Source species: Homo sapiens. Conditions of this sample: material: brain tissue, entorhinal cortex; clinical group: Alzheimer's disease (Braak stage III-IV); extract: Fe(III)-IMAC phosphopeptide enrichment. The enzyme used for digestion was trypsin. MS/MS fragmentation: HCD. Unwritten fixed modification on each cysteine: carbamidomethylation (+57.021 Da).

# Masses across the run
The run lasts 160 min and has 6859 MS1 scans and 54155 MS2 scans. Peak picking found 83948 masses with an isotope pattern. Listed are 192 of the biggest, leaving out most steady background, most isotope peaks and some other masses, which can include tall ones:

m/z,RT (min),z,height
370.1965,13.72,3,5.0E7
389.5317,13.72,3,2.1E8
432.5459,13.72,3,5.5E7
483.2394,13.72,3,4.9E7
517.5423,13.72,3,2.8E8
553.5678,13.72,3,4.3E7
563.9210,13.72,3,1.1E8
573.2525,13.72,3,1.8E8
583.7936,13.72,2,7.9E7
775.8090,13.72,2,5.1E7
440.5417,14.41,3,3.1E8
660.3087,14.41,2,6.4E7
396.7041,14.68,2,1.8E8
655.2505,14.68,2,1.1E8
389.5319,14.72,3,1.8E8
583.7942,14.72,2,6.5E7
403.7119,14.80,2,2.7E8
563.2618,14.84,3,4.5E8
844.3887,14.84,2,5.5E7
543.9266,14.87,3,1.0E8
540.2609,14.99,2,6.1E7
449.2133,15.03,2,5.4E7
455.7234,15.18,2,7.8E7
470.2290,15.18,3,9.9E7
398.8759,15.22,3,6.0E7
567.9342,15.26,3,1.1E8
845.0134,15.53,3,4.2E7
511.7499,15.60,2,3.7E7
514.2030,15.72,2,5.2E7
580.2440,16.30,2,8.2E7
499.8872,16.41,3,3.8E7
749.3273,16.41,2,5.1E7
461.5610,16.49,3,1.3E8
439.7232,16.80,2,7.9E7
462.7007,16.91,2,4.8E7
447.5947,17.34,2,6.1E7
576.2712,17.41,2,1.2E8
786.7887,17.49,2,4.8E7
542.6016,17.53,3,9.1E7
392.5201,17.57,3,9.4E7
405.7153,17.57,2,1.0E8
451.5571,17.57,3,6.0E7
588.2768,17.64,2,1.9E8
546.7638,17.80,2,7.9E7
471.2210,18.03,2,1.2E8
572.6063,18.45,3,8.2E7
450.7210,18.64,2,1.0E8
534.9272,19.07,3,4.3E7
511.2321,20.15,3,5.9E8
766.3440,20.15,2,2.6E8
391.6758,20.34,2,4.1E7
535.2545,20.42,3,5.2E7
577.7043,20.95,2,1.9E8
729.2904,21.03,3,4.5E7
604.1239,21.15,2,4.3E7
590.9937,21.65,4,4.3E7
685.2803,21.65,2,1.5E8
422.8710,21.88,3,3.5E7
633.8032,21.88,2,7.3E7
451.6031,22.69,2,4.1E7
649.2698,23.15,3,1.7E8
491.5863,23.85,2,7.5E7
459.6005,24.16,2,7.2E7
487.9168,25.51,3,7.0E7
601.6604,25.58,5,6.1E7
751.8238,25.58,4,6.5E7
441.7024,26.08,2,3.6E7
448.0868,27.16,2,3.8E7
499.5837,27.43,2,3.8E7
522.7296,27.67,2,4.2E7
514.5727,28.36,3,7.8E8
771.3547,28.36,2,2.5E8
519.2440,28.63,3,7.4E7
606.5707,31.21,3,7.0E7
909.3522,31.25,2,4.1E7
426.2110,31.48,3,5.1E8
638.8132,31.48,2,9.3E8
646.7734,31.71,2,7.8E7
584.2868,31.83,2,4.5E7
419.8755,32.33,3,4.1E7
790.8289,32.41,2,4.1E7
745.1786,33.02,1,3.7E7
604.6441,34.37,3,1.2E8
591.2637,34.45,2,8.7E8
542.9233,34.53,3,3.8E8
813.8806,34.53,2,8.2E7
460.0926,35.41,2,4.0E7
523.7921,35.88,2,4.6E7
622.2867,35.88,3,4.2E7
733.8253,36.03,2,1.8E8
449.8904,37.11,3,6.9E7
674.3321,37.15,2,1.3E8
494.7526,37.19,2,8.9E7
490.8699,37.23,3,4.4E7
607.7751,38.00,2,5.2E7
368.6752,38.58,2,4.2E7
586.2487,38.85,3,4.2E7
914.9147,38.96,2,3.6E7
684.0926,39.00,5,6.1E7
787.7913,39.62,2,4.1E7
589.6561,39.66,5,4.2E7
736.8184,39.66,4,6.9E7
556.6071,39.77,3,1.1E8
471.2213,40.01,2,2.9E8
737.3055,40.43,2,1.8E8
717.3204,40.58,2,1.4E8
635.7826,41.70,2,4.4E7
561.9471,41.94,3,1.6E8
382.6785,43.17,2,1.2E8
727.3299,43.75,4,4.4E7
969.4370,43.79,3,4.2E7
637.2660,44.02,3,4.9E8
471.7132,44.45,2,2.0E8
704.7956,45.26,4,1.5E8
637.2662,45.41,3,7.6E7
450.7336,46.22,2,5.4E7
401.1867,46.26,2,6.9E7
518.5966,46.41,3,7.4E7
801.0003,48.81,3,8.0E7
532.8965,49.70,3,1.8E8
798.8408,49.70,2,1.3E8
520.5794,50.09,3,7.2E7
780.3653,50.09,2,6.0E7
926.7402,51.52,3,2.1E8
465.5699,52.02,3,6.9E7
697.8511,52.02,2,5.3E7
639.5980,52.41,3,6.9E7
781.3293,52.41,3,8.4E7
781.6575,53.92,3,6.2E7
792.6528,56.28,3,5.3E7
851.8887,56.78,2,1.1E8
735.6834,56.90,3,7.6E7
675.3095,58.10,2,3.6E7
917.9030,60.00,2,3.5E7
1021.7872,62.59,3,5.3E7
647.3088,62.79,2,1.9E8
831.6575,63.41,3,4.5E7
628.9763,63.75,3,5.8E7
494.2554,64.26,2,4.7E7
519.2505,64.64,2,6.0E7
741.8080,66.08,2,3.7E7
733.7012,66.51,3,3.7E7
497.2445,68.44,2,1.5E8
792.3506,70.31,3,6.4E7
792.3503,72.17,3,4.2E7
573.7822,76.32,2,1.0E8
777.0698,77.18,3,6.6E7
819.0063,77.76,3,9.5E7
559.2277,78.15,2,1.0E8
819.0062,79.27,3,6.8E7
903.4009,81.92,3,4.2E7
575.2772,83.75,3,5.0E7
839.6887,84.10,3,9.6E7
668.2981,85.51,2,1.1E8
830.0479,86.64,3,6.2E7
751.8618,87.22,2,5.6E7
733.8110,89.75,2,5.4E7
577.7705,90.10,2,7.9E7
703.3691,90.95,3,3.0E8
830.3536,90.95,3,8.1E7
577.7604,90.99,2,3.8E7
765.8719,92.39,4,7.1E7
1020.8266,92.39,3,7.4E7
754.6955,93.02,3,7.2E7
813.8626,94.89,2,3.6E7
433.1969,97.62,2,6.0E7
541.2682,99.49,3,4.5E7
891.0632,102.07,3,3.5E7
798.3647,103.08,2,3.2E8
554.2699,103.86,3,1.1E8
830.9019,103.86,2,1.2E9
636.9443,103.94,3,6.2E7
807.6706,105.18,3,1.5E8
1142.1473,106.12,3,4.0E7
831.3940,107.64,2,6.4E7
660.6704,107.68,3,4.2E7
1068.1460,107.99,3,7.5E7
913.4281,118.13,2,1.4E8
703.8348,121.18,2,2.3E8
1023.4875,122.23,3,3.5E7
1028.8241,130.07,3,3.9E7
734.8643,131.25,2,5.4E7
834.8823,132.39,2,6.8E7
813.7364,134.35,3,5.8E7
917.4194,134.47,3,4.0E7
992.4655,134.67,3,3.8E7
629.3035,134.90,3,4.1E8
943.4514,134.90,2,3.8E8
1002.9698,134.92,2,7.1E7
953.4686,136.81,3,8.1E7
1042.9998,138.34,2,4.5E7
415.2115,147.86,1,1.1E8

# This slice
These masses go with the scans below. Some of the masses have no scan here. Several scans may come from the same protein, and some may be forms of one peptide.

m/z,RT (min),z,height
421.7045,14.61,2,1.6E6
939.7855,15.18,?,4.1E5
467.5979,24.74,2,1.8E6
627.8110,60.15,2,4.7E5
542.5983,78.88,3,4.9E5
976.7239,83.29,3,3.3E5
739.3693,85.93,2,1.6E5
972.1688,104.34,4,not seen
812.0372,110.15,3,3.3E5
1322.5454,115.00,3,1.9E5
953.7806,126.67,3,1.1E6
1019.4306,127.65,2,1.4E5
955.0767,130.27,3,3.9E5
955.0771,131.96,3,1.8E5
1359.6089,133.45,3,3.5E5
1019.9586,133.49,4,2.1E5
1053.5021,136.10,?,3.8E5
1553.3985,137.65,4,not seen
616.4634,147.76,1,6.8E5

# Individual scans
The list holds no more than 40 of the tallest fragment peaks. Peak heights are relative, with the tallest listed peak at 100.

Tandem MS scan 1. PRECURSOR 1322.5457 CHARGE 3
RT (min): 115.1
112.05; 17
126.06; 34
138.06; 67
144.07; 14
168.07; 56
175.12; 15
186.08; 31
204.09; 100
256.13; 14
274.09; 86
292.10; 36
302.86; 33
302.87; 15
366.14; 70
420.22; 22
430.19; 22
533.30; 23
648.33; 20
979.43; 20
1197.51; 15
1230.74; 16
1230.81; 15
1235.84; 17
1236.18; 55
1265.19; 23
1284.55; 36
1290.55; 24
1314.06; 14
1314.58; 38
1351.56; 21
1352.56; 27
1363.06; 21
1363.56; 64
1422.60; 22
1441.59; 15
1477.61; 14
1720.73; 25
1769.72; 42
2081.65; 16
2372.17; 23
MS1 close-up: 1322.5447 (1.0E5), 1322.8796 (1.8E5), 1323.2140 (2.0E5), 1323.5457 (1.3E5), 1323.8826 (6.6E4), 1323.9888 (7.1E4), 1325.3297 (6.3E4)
Possible identities:
  SSSPAPEFLASS[Phospho]PPDNKS[Phospho]PDEATAADQESEDDLSASR - tentative, 50%
  SSSPAPEFLAS[Phospho]SPPDNKS[Phospho]PDEATAADQESEDDLSASR - doubtful, 10%
  SSSPAPEFLASS[Phospho]PPDNKSPDEAT[Phospho]AADQESEDDLSASR - doubtful, 10%
  SSS[Phospho]PAPEFLASSPPDNKS[Phospho]PDEATAADQESEDDLSASR - doubtful, 5%
  none of these - doubtful, 25%
These differ only in where the modification sits.
Protein: FERM, ARHGEF and pleckstrin domain-containing protein 1 (FARP1, Q9Y4F1), if the peptide is right
Matched peaks (best match):
112.05; 17 <none>
126.06; 34 <none>
138.06; 67 <none>
144.07; 14 <none>
168.07; 56 <none>
175.12; 15 <y1>
186.08; 31 <none>
204.09; 100 <none>
256.13; 14 <none>
274.09; 86 <none>
292.10; 36 <none>
302.86; 33 <none>
302.87; 15 <none>
366.14; 70 <none>
420.22; 22 <y4>
430.19; 22 <b5>
533.30; 23 <y5>
648.33; 20 <y6>
979.43; 20 <y9>
1197.51; 15 <none>
1230.74; 16 <none>
1230.81; 15 <none>
1235.84; 17 <none>
1236.18; 55 <none>
1265.19; 23 <none>
1284.55; 36 <none>
1290.55; 24 <none>
1314.06; 14 <y25-H3PO4++>
1314.58; 38 <y25-H3PO4++ isotope>
1351.56; 21 <y12>
1352.56; 27 <y12 isotope>
1363.06; 21 <y25++>
1363.56; 64 <y25++ isotope>
1422.60; 22 <y13>
1441.59; 15 <none>
1477.61; 14 <none>
1720.73; 25 <none>
1769.72; 42 <none>
2081.65; 16 <none>
2372.17; 23 <none>

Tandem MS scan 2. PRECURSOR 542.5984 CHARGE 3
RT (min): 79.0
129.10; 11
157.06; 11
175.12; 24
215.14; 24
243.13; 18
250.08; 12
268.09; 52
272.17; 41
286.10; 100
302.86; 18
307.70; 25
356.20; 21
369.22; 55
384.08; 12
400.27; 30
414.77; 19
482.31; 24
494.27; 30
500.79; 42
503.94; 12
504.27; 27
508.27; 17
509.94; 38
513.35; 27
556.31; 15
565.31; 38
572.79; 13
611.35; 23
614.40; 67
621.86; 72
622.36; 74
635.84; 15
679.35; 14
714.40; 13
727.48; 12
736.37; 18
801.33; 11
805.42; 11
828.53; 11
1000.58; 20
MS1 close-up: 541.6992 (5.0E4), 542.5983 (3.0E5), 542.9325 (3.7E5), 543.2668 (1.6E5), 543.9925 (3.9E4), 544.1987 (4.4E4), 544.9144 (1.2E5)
Possible identities:
  S[Phospho]SELEGDTITLKPR - tentative, 60%
  SS[Phospho]ELEGDTITLKPR - tentative, 40%
These differ only in where the modification sits.
Protein: Serine/threonine-protein kinase MARK2 (MARK2, Q7KZI7)
Matched peaks (best match):
129.10; 11 <none>
157.06; 11 <b2-H3PO4>
175.12; 24 <y1>
215.14; 24 <internal-TI>
243.13; 18 <internal-EL>
250.08; 12 <none>
268.09; 52 <none>
272.17; 41 <y2>
286.10; 100 <b3-H3PO4>
302.86; 18 <none>
307.70; 25 <y5++>
356.20; 21 <none>
369.22; 55 <none>
384.08; 12 <b3>
400.27; 30 <y3>
414.77; 19 <y7++>
482.31; 24 <none>
494.27; 30 <none>
500.79; 42 <y9++>
503.94; 12 <none>
504.27; 27 <none>
508.27; 17 <none>
509.94; 38 <p-H3PO4+++>
513.35; 27 <y4>
556.31; 15 <y10-H2O++>
565.31; 38 <y10++>
572.79; 13 <none>
611.35; 23 <none>
614.40; 67 <y5>
621.86; 72 <y11++>
622.36; 74 <y11++ isotope>
635.84; 15 <none>
679.35; 14 <none>
714.40; 13 <none>
727.48; 12 <y6>
736.37; 18 <none>
801.33; 11 <b8-H3PO4>
805.42; 11 <none>
828.53; 11 <y7>
1000.58; 20 <y9>

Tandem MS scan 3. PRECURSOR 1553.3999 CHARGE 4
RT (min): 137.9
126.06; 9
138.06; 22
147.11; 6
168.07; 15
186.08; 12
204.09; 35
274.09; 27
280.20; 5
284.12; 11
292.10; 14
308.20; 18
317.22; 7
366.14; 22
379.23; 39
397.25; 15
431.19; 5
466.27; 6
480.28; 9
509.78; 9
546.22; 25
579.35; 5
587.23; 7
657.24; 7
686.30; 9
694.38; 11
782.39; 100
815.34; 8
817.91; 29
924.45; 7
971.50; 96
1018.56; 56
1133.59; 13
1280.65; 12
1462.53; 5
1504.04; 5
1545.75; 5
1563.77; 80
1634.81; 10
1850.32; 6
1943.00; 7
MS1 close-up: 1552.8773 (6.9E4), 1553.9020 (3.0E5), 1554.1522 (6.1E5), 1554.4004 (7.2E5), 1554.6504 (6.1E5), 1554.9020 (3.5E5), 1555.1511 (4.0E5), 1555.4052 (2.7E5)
Possible identities: no confident match

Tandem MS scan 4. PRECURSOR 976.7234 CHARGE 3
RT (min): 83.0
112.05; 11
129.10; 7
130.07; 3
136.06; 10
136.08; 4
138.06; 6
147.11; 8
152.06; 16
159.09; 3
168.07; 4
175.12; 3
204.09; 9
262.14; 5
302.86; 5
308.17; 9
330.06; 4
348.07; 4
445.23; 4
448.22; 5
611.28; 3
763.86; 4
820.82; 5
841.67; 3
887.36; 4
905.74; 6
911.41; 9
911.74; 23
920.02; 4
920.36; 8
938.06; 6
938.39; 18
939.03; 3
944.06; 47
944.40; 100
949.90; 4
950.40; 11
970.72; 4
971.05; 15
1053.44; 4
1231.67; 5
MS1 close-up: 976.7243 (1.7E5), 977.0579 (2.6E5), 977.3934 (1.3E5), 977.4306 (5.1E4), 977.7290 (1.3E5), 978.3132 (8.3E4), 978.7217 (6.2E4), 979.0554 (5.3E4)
Possible identities:
  IGHHS[Phospho]TSDDSSAYRS[Phospho]VDEVNYWDK - doubtful, 15%
  IGHHSTS[Phospho]DDSSAYRS[Phospho]VDEVNYWDK - doubtful, 10%
  IGHHS[Phospho]TSDDSS[Phospho]AYRSVDEVNYWDK - doubtful, 10%
  IGHHS[Phospho]TSDDS[Phospho]SAYRSVDEVNYWDK - doubtful, 5%
  none of these - tentative, 60%
These differ only in where the modification sits.
Protein: 2-oxoisovalerate dehydrogenase subunit alpha, mitochondrial (BCKDHA, P12694), if the peptide is right
Matched peaks (best match):
112.05; 11 <none>
129.10; 7 <y1-H2O>
130.07; 3 <none>
136.06; 10 <none>
136.08; 4 <imm Y>
138.06; 6 <none>
147.11; 8 <y1>
152.06; 16 <none>
159.09; 3 <imm W>
168.07; 4 <none>
175.12; 3 <none>
204.09; 9 <none>
262.14; 5 <y2>
302.86; 5 <none>
308.17; 9 <b3>
330.06; 4 <none>
348.07; 4 <none>
445.23; 4 <b4>
448.22; 5 <y3>
611.28; 3 <y4>
763.86; 4 <none>
820.82; 5 <none>
841.67; 3 <none>
887.36; 4 <none>
905.74; 6 <none>
911.41; 9 <none>
911.74; 23 <none>
920.02; 4 <y22+++>
920.36; 8 <y22+++ isotope>
938.06; 6 <none>
938.39; 18 <none>
939.03; 3 <y23+++>
944.06; 47 <p-H3PO4+++>
944.40; 100 <p-H3PO4+++ isotope>
949.90; 4 <y15++>
950.40; 11 <none>
970.72; 4 <p-H2O+++>
971.05; 15 <p-NH3+++>
1053.44; 4 <b19-H3PO4++>
1231.67; 5 <none>

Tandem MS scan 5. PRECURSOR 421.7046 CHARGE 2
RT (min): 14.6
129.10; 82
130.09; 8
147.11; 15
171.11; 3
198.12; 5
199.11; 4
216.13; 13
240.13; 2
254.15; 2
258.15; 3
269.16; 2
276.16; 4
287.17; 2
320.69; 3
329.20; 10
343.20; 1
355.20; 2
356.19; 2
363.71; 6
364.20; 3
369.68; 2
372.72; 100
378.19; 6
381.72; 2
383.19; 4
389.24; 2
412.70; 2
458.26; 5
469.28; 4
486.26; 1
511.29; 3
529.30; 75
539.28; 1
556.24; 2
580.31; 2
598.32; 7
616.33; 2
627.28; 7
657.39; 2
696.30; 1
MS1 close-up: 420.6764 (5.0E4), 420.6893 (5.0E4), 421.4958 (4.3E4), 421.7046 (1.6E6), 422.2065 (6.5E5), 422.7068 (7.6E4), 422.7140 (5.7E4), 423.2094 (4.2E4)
Possible identities:
  SKAS[Phospho]LEK - confident, 99%
Protein: Monocarboxylate transporter 1 (SLC16A1, P53985)
Matched peaks:
129.10; 82 <y1-H2O>
130.09; 8 <y1-NH3>
147.11; 15 <y1>
171.11; 3 <none>
198.12; 5 <b2-H2O>
199.11; 4 <b2-NH3>
216.13; 13 <b2>
240.13; 2 <none>
254.15; 2 <none>
258.15; 3 <y2-H2O>
269.16; 2 <b3-H2O>
276.16; 4 <y2>
287.17; 2 <b3>
320.69; 3 <none>
329.20; 10 <y6-H3PO4++>
343.20; 1 <none>
355.20; 2 <none>
356.19; 2 <b4-H3PO4>
363.71; 6 <none>
364.20; 3 <none>
369.68; 2 <y6-NH3++>
372.72; 100 <p-H3PO4++>
378.19; 6 <y6++>
381.72; 2 <none>
383.19; 4 <none>
389.24; 2 <y3>
412.70; 2 <p-H2O++>
458.26; 5 <y4-H3PO4>
469.28; 4 <b5-H3PO4>
486.26; 1 <none>
511.29; 3 <none>
529.30; 75 <y5-H3PO4>
539.28; 1 <none>
556.24; 2 <y4>
580.31; 2 <none>
598.32; 7 <b6-H3PO4>
616.33; 2 <none>
627.28; 7 <y5>
657.39; 2 <y6-H3PO4>
696.30; 1 <b6>

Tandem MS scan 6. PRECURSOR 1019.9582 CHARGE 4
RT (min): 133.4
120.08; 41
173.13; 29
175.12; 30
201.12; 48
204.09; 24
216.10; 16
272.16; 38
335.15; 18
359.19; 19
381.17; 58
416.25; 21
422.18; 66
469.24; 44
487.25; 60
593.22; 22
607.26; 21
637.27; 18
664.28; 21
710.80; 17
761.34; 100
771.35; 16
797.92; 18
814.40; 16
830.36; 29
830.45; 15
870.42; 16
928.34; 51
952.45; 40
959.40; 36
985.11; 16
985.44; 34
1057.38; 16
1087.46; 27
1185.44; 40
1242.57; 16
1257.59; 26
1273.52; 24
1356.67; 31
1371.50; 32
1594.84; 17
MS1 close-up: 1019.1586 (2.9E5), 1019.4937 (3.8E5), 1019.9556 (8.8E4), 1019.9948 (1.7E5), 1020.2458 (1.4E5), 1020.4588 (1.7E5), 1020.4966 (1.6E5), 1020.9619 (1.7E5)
Possible identities:
  SLASQPTELNSEVLEQSQQSTSLTFGEGAES[Phospho]PGGQSCR - fairly confident, 90%
Protein: FERM, ARHGEF and pleckstrin domain-containing protein 1 (FARP1, Q9Y4F1)
Matched peaks:
120.08; 41 <imm F>
173.13; 29 <a2>
175.12; 30 <y1>
201.12; 48 <b2>
204.09; 24 <none>
216.10; 16 <internal-SQ>
272.16; 38 <b3>
335.15; 18 <y2>
359.19; 19 <b4>
381.17; 58 <y7++>
416.25; 21 <none>
422.18; 66 <y3>
469.24; 44 <b5-H2O>
487.25; 60 <b5>
593.22; 22 <y11++>
607.26; 21 <y5>
637.27; 18 <y13-H3PO4++>
664.28; 21 <y6>
710.80; 17 <y14-H3PO4++>
761.34; 100 <y7>
771.35; 16 <none>
797.92; 18 <none>
814.40; 16 <b8>
830.36; 29 <y8-H3PO4>
830.45; 15 <none>
870.42; 16 <none>
928.34; 51 <y8>
952.45; 40 <none>
959.40; 36 <y9-H3PO4>
985.11; 16 <none>
985.44; 34 <none>
1057.38; 16 <y9>
1087.46; 27 <y11-H3PO4>
1185.44; 40 <y11>
1242.57; 16 <none>
1257.59; 26 <b12>
1273.52; 24 <y13-H3PO4>
1356.67; 31 <b13>
1371.50; 32 <y13>
1594.84; 17 <none>

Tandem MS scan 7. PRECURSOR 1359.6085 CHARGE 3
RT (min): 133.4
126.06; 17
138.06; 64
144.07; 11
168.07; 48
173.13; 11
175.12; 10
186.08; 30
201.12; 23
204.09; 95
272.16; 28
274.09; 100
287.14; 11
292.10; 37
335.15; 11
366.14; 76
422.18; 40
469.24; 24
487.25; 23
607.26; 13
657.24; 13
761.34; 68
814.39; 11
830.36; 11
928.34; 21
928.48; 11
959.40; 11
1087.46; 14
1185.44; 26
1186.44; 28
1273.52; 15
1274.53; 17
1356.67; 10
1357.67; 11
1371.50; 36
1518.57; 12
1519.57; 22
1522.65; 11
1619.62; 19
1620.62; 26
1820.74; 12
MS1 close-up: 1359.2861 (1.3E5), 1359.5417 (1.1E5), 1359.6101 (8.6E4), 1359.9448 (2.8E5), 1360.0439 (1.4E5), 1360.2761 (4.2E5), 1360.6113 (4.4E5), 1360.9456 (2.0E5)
The same neutral mass as scan 6, in a different charge state and at about the same time. The peaks in common include that scan's y1, y2, y3, y5, y7, y8, y11 and y13.
Possible identities:
  SLASQPTELNSEVLEQSQQSTSLTFGEGAES[Phospho]PGGQSCR - fairly confident, 90%
Protein: FERM, ARHGEF and pleckstrin domain-containing protein 1 (FARP1, Q9Y4F1)
Matched peaks:
126.06; 17 <none>
138.06; 64 <none>
144.07; 11 <none>
168.07; 48 <none>
173.13; 11 <a2>
175.12; 10 <y1>
186.08; 30 <none>
201.12; 23 <b2>
204.09; 95 <none>
272.16; 28 <b3>
274.09; 100 <none>
287.14; 11 <internal-ASQ>
292.10; 37 <none>
335.15; 11 <y2>
366.14; 76 <none>
422.18; 40 <y3>
469.24; 24 <b5-H2O>
487.25; 23 <b5>
607.26; 13 <y5>
657.24; 13 <none>
761.34; 68 <y7>
814.39; 11 <b8>
830.36; 11 <y8-H3PO4>
928.34; 21 <y8>
928.48; 11 <none>
959.40; 11 <y9-H3PO4>
1087.46; 14 <y11-H3PO4>
1185.44; 26 <y11>
1186.44; 28 <y11 isotope>
1273.52; 15 <y13-H3PO4>
1274.53; 17 <y13-H3PO4 isotope>
1356.67; 10 <b13>
1357.67; 11 <b13 isotope>
1371.50; 36 <y13>
1518.57; 12 <y14>
1519.57; 22 <none>
1522.65; 11 <none>
1619.62; 19 <y15>
1620.62; 26 <y15 isotope>
1820.74; 12 <none>

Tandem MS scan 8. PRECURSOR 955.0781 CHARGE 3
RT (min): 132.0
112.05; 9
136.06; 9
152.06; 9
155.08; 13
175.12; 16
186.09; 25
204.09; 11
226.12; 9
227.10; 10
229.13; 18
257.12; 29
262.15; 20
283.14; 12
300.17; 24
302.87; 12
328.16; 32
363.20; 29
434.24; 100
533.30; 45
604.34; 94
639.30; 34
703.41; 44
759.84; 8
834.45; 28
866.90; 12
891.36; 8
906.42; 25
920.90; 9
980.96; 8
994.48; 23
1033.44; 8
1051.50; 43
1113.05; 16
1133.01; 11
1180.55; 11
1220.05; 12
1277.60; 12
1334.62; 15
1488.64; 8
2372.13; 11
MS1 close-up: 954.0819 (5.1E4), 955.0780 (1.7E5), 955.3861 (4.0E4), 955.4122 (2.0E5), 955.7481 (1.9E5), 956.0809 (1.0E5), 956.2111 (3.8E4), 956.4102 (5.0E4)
Possible identities:
  GAGAASSTDSLDT[Phospho]LSN[Deamidated]GPEGCMVAVATSR - fairly confident, 90%
Protein: Neurofilament heavy polypeptide (NEFH, P12036)
Matched peaks:
112.05; 9 <none>
136.06; 9 <none>
152.06; 9 <none>
155.08; 13 <internal-GP>
175.12; 16 <y1>
186.09; 25 <b3>
204.09; 11 <none>
226.12; 9 <none>
227.10; 10 <internal-PE>
229.13; 18 <a4>
257.12; 29 <b4>
262.15; 20 <y2>
283.14; 12 <none>
300.17; 24 <a5>
302.87; 12 <none>
328.16; 32 <b5>
363.20; 29 <y3>
434.24; 100 <y4>
533.30; 45 <y5>
604.34; 94 <y6>
639.30; 34 <y12++>
703.41; 44 <y7>
759.84; 8 <y15-H2O++>
834.45; 28 <y8>
866.90; 12 <y17-H3PO4++>
891.36; 8 <none>
906.42; 25 <none>
920.90; 9 <none>
980.96; 8 <y19-H3PO4++>
994.48; 23 <y9>
1033.44; 8 <b12>
1051.50; 43 <y10>
1113.05; 16 <none>
1133.01; 11 <none>
1180.55; 11 <y11>
1220.05; 12 <none>
1277.60; 12 <y12>
1334.62; 15 <y13>
1488.64; 8 <b17-H3PO4>
2372.13; 11 <none>

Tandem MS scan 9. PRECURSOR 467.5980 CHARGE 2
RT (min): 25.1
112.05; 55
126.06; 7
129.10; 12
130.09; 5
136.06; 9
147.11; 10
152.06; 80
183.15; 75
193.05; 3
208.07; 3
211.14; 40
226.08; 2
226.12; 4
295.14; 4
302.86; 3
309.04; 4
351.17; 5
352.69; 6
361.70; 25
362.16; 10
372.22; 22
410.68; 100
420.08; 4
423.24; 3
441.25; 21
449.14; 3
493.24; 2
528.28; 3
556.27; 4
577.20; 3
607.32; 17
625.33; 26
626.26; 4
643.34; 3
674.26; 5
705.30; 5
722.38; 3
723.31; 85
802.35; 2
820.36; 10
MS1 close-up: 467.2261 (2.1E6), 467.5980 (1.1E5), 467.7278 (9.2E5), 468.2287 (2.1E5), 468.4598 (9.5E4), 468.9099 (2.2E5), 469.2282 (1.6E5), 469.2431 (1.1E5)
Possible identities: none found

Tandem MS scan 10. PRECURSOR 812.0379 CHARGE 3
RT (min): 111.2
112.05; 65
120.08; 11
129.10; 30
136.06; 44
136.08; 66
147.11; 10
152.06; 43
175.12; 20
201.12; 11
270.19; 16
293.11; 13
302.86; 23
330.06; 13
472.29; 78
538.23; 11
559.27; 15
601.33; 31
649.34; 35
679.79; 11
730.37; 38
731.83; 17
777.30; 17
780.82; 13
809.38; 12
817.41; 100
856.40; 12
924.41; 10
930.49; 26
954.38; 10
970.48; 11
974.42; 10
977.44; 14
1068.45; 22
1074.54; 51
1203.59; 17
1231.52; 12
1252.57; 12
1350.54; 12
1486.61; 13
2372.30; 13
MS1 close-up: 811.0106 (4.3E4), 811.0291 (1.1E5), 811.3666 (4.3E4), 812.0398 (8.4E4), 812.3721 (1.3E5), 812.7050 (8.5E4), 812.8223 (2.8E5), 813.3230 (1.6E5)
Possible identities:
  RLS[Phospho]LVSN[Deamidated]GCYEGSLSEEPSIR - fairly confident, 90%
Protein: NMDA receptor synaptonuclear signaling and neuronal migration factor (NSMF, Q6X4W1)
Matched peaks:
112.05; 65 <none>
120.08; 11 <none>
129.10; 30 <none>
136.06; 44 <none>
136.08; 66 <imm Y>
147.11; 10 <none>
152.06; 43 <none>
175.12; 20 <y1>
201.12; 11 <internal-SL>
270.19; 16 <b2>
293.11; 13 <internal-YE>
302.86; 23 <none>
330.06; 13 <none>
472.29; 78 <y4>
538.23; 11 <none>
559.27; 15 <none>
601.33; 31 <y5>
649.34; 35 <b5>
679.79; 11 <none>
730.37; 38 <y6>
731.83; 17 <none>
777.30; 17 <none>
780.82; 13 <none>
809.38; 12 <none>
817.41; 100 <y7>
856.40; 12 <none>
924.41; 10 <none>
930.49; 26 <y8>
954.38; 10 <none>
970.48; 11 <b9-H3PO4>
974.42; 10 <none>
977.44; 14 <none>
1068.45; 22 <b9>
1074.54; 51 <y10>
1203.59; 17 <y11>
1231.52; 12 <b10>
1252.57; 12 <none>
1350.54; 12 <none>
1486.61; 13 <b13-H2O>
2372.30; 13 <none>

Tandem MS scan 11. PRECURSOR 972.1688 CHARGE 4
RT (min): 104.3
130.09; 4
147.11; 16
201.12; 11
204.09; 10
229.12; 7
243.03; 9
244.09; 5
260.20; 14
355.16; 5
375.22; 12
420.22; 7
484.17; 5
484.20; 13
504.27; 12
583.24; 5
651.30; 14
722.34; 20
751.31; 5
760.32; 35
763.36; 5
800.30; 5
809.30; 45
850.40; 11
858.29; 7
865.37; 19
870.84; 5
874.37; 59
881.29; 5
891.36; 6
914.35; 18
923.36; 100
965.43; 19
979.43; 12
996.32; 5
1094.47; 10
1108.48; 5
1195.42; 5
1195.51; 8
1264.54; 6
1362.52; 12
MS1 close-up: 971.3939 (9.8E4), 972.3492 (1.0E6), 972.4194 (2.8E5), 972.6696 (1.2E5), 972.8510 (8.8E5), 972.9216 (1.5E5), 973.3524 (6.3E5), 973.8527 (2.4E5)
Possible identities:
  SSS[Phospho]PAPEFLASSPPDNKSPDEATAADQESEDDLSASR - doubtful, 20%
  SSSPAPEFLASS[Phospho]PPDNKSPDEATAADQESEDDLSASR - doubtful, 15%
  SSSPAPEFLASSPPDNKS[Phospho]PDEATAADQESEDDLSASR - doubtful, 10%
  S[Phospho]SSPAPEFLASSPPDNKSPDEATAADQESEDDLSASR - doubtful, 5%
  none of these - tentative, 50%
These differ only in where the modification sits.
Protein: FERM, ARHGEF and pleckstrin domain-containing protein 1 (FARP1, Q9Y4F1), if the peptide is right
Matched peaks (best match):
130.09; 4 <none>
147.11; 16 <none>
201.12; 11 <none>
204.09; 10 <none>
229.12; 7 <none>
243.03; 9 <none>
244.09; 5 <b3-H3PO4>
260.20; 14 <none>
355.16; 5 <none>
375.22; 12 <none>
420.22; 7 <y4>
484.17; 5 <none>
484.20; 13 <none>
504.27; 12 <none>
583.24; 5 <none>
651.30; 14 <none>
722.34; 20 <none>
751.31; 5 <none>
760.32; 35 <none>
763.36; 5 <y7>
800.30; 5 <none>
809.30; 45 <none>
850.40; 11 <none>
858.29; 7 <none>
865.37; 19 <none>
870.84; 5 <none>
874.37; 59 <none>
881.29; 5 <none>
891.36; 6 <none>
914.35; 18 <none>
923.36; 100 <none>
965.43; 19 <none>
979.43; 12 <y9>
996.32; 5 <none>
1094.47; 10 <none>
1108.48; 5 <y10>
1195.42; 5 <none>
1195.51; 8 <none>
1264.54; 6 <none>
1362.52; 12 <none>

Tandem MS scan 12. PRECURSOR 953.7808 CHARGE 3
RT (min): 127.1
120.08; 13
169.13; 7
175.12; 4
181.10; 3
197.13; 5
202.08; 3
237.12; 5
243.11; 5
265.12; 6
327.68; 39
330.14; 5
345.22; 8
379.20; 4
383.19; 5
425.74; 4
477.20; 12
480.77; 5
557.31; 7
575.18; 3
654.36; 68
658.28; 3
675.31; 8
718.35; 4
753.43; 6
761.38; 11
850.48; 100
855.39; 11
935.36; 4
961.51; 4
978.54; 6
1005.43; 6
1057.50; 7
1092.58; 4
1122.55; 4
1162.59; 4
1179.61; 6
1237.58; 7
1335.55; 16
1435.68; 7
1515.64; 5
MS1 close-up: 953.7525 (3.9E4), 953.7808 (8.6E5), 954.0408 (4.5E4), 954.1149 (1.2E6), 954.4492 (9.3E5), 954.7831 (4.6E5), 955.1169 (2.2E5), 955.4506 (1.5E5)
Possible identities:
  TYET[Phospho]PPPSPGLDPTFSNQPVPPDAVR - fairly confident, 90%
Protein: MAGUK p55 subfamily member 2 (MPP2, Q14168)
Matched peaks:
120.08; 13 <imm F>
169.13; 7 <internal-PV-CO>
175.12; 4 <y1>
181.10; 3 <none>
197.13; 5 <internal-PV>
202.08; 3 <internal-SN>
237.12; 5 <a2>
243.11; 5 <internal-NQ>
265.12; 6 <b2>
327.68; 39 <y6++>
330.14; 5 <internal-SNQ>
345.22; 8 <y3>
379.20; 4 <internal-PPPS>
383.19; 5 <internal-PGLD>
425.74; 4 <y8++>
477.20; 12 <b4-H3PO4>
480.77; 5 <y9-H2O++>
557.31; 7 <y5>
575.18; 3 <b4>
654.36; 68 <y6>
658.28; 3 <none>
675.31; 8 <internal-PTFSNQ>
718.35; 4 <none>
753.43; 6 <y7>
761.38; 11 <none>
850.48; 100 <y8>
855.39; 11 <b8-H3PO4>
935.36; 4 <b8-H2O>
961.51; 4 <y9-NH3>
978.54; 6 <y9>
1005.43; 6 <none>
1057.50; 7 <none>
1092.58; 4 <y10>
1122.55; 4 <b11-H3PO4>
1162.59; 4 <y11-NH3>
1179.61; 6 <y11>
1237.58; 7 <b12-H3PO4>
1335.55; 16 <b12>
1435.68; 7 <b14-H3PO4>
1515.64; 5 <b14-H2O>

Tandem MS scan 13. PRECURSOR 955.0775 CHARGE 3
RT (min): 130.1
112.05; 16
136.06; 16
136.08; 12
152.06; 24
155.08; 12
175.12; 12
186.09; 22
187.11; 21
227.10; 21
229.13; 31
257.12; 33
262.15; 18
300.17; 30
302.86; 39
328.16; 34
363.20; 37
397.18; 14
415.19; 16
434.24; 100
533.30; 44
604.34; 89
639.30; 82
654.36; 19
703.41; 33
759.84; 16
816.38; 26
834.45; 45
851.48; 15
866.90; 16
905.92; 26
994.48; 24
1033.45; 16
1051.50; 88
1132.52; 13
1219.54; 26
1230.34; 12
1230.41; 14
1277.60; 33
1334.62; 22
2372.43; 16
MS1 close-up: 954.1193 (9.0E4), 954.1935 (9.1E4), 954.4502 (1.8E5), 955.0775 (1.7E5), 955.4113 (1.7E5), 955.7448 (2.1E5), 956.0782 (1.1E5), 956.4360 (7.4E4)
Same precursor as scan 8, but 2 min earlier. Recurring here: that scan's y6, y7, y8, y9, y10, y12, y12++ and y13.
Possible identities:
  GAGAASSTDSLDT[Phospho]LSN[Deamidated]GPEGCMVAVATSR - fairly confident, 90%
Protein: Neurofilament heavy polypeptide (NEFH, P12036)
Matched peaks:
112.05; 16 <none>
136.06; 16 <none>
136.08; 12 <none>
152.06; 24 <none>
155.08; 12 <internal-GP>
175.12; 12 <y1>
186.09; 22 <b3>
187.11; 21 <none>
227.10; 21 <internal-PE>
229.13; 31 <a4>
257.12; 33 <b4>
262.15; 18 <y2>
300.17; 30 <a5>
302.86; 39 <none>
328.16; 34 <b5>
363.20; 37 <y3>
397.18; 14 <b6-H2O>
415.19; 16 <b6>
434.24; 100 <y4>
533.30; 44 <y5>
604.34; 89 <y6>
639.30; 82 <y12++>
654.36; 19 <none>
703.41; 33 <y7>
759.84; 16 <y15-H2O++>
816.38; 26 <y16-H2O++>
834.45; 45 <y8>
851.48; 15 <none>
866.90; 16 <y17-H3PO4++>
905.92; 26 <none>
994.48; 24 <y9>
1033.45; 16 <b12>
1051.50; 88 <y10>
1132.52; 13 <y22-H3PO4++>
1219.54; 26 <y24-H3PO4++>
1230.34; 12 <none>
1230.41; 14 <none>
1277.60; 33 <y12>
1334.62; 22 <y13>
2372.43; 16 <none>

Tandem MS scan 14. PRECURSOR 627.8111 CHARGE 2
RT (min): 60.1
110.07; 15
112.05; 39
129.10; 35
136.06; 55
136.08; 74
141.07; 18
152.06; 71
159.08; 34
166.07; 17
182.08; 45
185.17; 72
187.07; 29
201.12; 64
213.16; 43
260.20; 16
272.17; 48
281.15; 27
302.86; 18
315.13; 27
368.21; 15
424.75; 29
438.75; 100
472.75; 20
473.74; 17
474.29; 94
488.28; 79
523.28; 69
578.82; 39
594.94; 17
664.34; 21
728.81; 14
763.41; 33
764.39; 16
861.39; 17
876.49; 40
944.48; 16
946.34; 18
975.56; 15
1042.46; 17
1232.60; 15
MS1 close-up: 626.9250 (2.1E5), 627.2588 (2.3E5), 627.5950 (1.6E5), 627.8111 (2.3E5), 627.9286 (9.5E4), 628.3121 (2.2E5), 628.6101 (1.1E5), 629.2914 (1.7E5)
Possible identities:
  VLS[Phospho]HKESLVY - tentative, 50%
  VLSHKES[Phospho]LVY - doubtful, 35%
These differ only in where the modification sits.
Protein: FERM, ARHGEF and pleckstrin domain-containing protein 1 (FARP1, Q9Y4F1)
Matched peaks (best match):
110.07; 15 <imm H>
112.05; 39 <none>
129.10; 35 <none>
136.06; 55 <none>
136.08; 74 <imm Y>
141.07; 18 <none>
152.06; 71 <none>
159.08; 34 <none>
166.07; 17 <none>
182.08; 45 <y1>
185.17; 72 <a2>
187.07; 29 <none>
201.12; 64 <internal-SL>
213.16; 43 <b2>
260.20; 16 <none>
272.17; 48 <none>
281.15; 27 <y2>
302.86; 18 <none>
315.13; 27 <none>
368.21; 15 <none>
424.75; 29 <none>
438.75; 100 <b8-H3PO4++>
472.75; 20 <y8-H3PO4++>
473.74; 17 <none>
474.29; 94 <none>
488.28; 79 <b9-H3PO4++>
523.28; 69 <none>
578.82; 39 <p-H3PO4++>
594.94; 17 <none>
664.34; 21 <none>
728.81; 14 <none>
763.41; 33 <b7-H3PO4>
764.39; 16 <none>
861.39; 17 <b7>
876.49; 40 <b8-H3PO4>
944.48; 16 <y8-H3PO4>
946.34; 18 <none>
975.56; 15 <b9-H3PO4>
1042.46; 17 <y8>
1232.60; 15 <none>

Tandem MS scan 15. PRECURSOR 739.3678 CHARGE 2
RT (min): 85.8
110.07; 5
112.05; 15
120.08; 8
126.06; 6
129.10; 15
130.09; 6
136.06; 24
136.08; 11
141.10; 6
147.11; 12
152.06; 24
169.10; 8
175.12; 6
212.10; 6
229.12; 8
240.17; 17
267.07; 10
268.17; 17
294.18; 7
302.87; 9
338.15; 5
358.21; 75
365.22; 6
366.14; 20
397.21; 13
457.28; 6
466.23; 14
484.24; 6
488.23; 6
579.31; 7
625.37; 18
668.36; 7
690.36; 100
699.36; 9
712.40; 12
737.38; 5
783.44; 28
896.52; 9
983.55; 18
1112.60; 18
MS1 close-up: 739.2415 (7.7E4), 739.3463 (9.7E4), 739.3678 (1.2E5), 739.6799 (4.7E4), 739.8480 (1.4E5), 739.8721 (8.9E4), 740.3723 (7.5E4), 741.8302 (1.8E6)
Possible identities:
  S[Phospho]VVESIASPAVPNK - confident, 99%
Protein: Serine/threonine-protein kinase PAK 3 (PAK3, O75914)
Matched peaks:
110.07; 5 <none>
112.05; 15 <none>
120.08; 8 <none>
126.06; 6 <none>
129.10; 15 <y1-H2O>
130.09; 6 <y1-NH3>
136.06; 24 <none>
136.08; 11 <none>
141.10; 6 <none>
147.11; 12 <y1>
152.06; 24 <none>
169.10; 8 <b2-H3PO4>
175.12; 6 <none>
212.10; 6 <internal-PN>
229.12; 8 <internal-VE>
240.17; 17 <none>
267.07; 10 <b2>
268.17; 17 <b3-H3PO4>
294.18; 7 <none>
302.87; 9 <none>
338.15; 5 <a3>
358.21; 75 <y3>
365.22; 6 <internal-PAVP>
366.14; 20 <b3>
397.21; 13 <b4-H3PO4>
457.28; 6 <y4>
466.23; 14 <none>
484.24; 6 <b5-H3PO4>
488.23; 6 <none>
579.31; 7 <none>
625.37; 18 <y6>
668.36; 7 <b7-H3PO4>
690.36; 100 <none>
699.36; 9 <none>
712.40; 12 <y7>
737.38; 5 <none>
783.44; 28 <y8>
896.52; 9 <y9>
983.55; 18 <y10>
1112.60; 18 <y11>

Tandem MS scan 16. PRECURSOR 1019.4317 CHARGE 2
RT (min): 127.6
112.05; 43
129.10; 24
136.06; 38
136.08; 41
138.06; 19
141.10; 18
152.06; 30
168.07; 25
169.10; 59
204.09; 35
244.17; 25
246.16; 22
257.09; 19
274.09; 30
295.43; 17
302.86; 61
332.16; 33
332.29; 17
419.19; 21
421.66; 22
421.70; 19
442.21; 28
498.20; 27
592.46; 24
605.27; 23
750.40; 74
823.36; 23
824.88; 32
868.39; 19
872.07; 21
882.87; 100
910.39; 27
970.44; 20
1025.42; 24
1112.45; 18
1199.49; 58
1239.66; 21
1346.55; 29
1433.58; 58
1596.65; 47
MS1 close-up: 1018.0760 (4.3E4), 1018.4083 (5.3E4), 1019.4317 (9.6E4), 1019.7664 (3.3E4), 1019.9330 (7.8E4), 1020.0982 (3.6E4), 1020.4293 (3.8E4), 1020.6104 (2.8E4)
Possible identities:
  WSPAYSFSSDSPLDSS[Phospho]PK - tentative, 60%
  WSPAYSFSSDSPLDS[Phospho]SPK - doubtful, 35%
These differ only in where the modification sits.
Protein: Diacylglycerol lipase-beta (DAGLB, Q8NCG7)
Matched peaks (best match):
112.05; 43 <none>
129.10; 24 <y1-H2O>
136.06; 38 <none>
136.08; 41 <imm Y>
138.06; 19 <none>
141.10; 18 <internal-PA-CO>
152.06; 30 <none>
168.07; 25 <none>
169.10; 59 <internal-PA>
204.09; 35 <none>
244.17; 25 <y2>
246.16; 22 <none>
257.09; 19 <none>
274.09; 30 <none>
295.43; 17 <none>
302.86; 61 <none>
332.16; 33 <internal-PAY>
332.29; 17 <none>
419.19; 21 <internal-SPAY>
421.66; 22 <none>
421.70; 19 <none>
442.21; 28 <b4>
498.20; 27 <y4>
592.46; 24 <none>
605.27; 23 <b5>
750.40; 74 <none>
823.36; 23 <y7>
824.88; 32 <none>
868.39; 19 <none>
872.07; 21 <none>
882.87; 100 <y16++>
910.39; 27 <y8>
970.44; 20 <p-H3PO4++>
1025.42; 24 <y9>
1112.45; 18 <y10>
1199.49; 58 <y11>
1239.66; 21 <none>
1346.55; 29 <y12>
1433.58; 58 <y13>
1596.65; 47 <y14>

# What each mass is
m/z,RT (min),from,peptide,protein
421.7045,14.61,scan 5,SKAS[Phospho]LEK,SLC16A1
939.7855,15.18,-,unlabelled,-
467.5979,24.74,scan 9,unlabelled,-
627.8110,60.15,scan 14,VLS[Phospho]HKESLVY (site uncertain),FARP1
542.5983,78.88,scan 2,S[Phospho]SELEGDTITLKPR (site uncertain),MARK2
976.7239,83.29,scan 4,IGHHS[Phospho]TSDDSSAYRS[Phospho]VDEVNYWDK (only a guess),"BCKDHA, if the peptide is right"
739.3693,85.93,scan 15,S[Phospho]VVESIASPAVPNK,PAK3
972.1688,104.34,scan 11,SSS[Phospho]PAPEFLASSPPDNKSPDEATAADQESEDDLSASR (only a guess),"FARP1, if the peptide is right"
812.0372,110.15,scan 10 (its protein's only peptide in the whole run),RLS[Phospho]LVSN[Deamidated]GCYEGSLSEEPSIR,NSMF (rests on one peptide)
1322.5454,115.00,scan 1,SSSPAPEFLASS[Phospho]PPDNKS[Phospho]PDEATAADQESEDDLSASR (uncertain),"FARP1, if the peptide is right"
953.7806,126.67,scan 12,TYET[Phospho]PPPSPGLDPTFSNQPVPPDAVR,MPP2
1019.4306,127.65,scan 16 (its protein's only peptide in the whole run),WSPAYSFSSDSPLDSS[Phospho]PK (site uncertain),DAGLB (rests on one peptide)
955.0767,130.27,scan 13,GAGAASSTDSLDT[Phospho]LSN[Deamidated]GPEGCMVAVATSR,NEFH
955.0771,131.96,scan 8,GAGAASSTDSLDT[Phospho]LSN[Deamidated]GPEGCMVAVATSR,NEFH
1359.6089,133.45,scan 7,SLASQPTELNSEVLEQSQQSTSLTFGEGAES[Phospho]PGGQSCR,FARP1
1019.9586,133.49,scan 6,SLASQPTELNSEVLEQSQQSTSLTFGEGAES[Phospho]PGGQSCR,FARP1
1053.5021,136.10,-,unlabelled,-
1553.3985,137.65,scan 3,unlabelled,-
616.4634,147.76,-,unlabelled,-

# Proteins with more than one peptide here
- Scans 6, 7 and 14: 2 peptides of FERM, ARHGEF and pleckstrin domain-containing protein 1 (FARP1, Q9Y4F1). These scans cover residues 373-410 and 1036-1045 of its 1045 residues. Scans 1 and 11 may belong here too.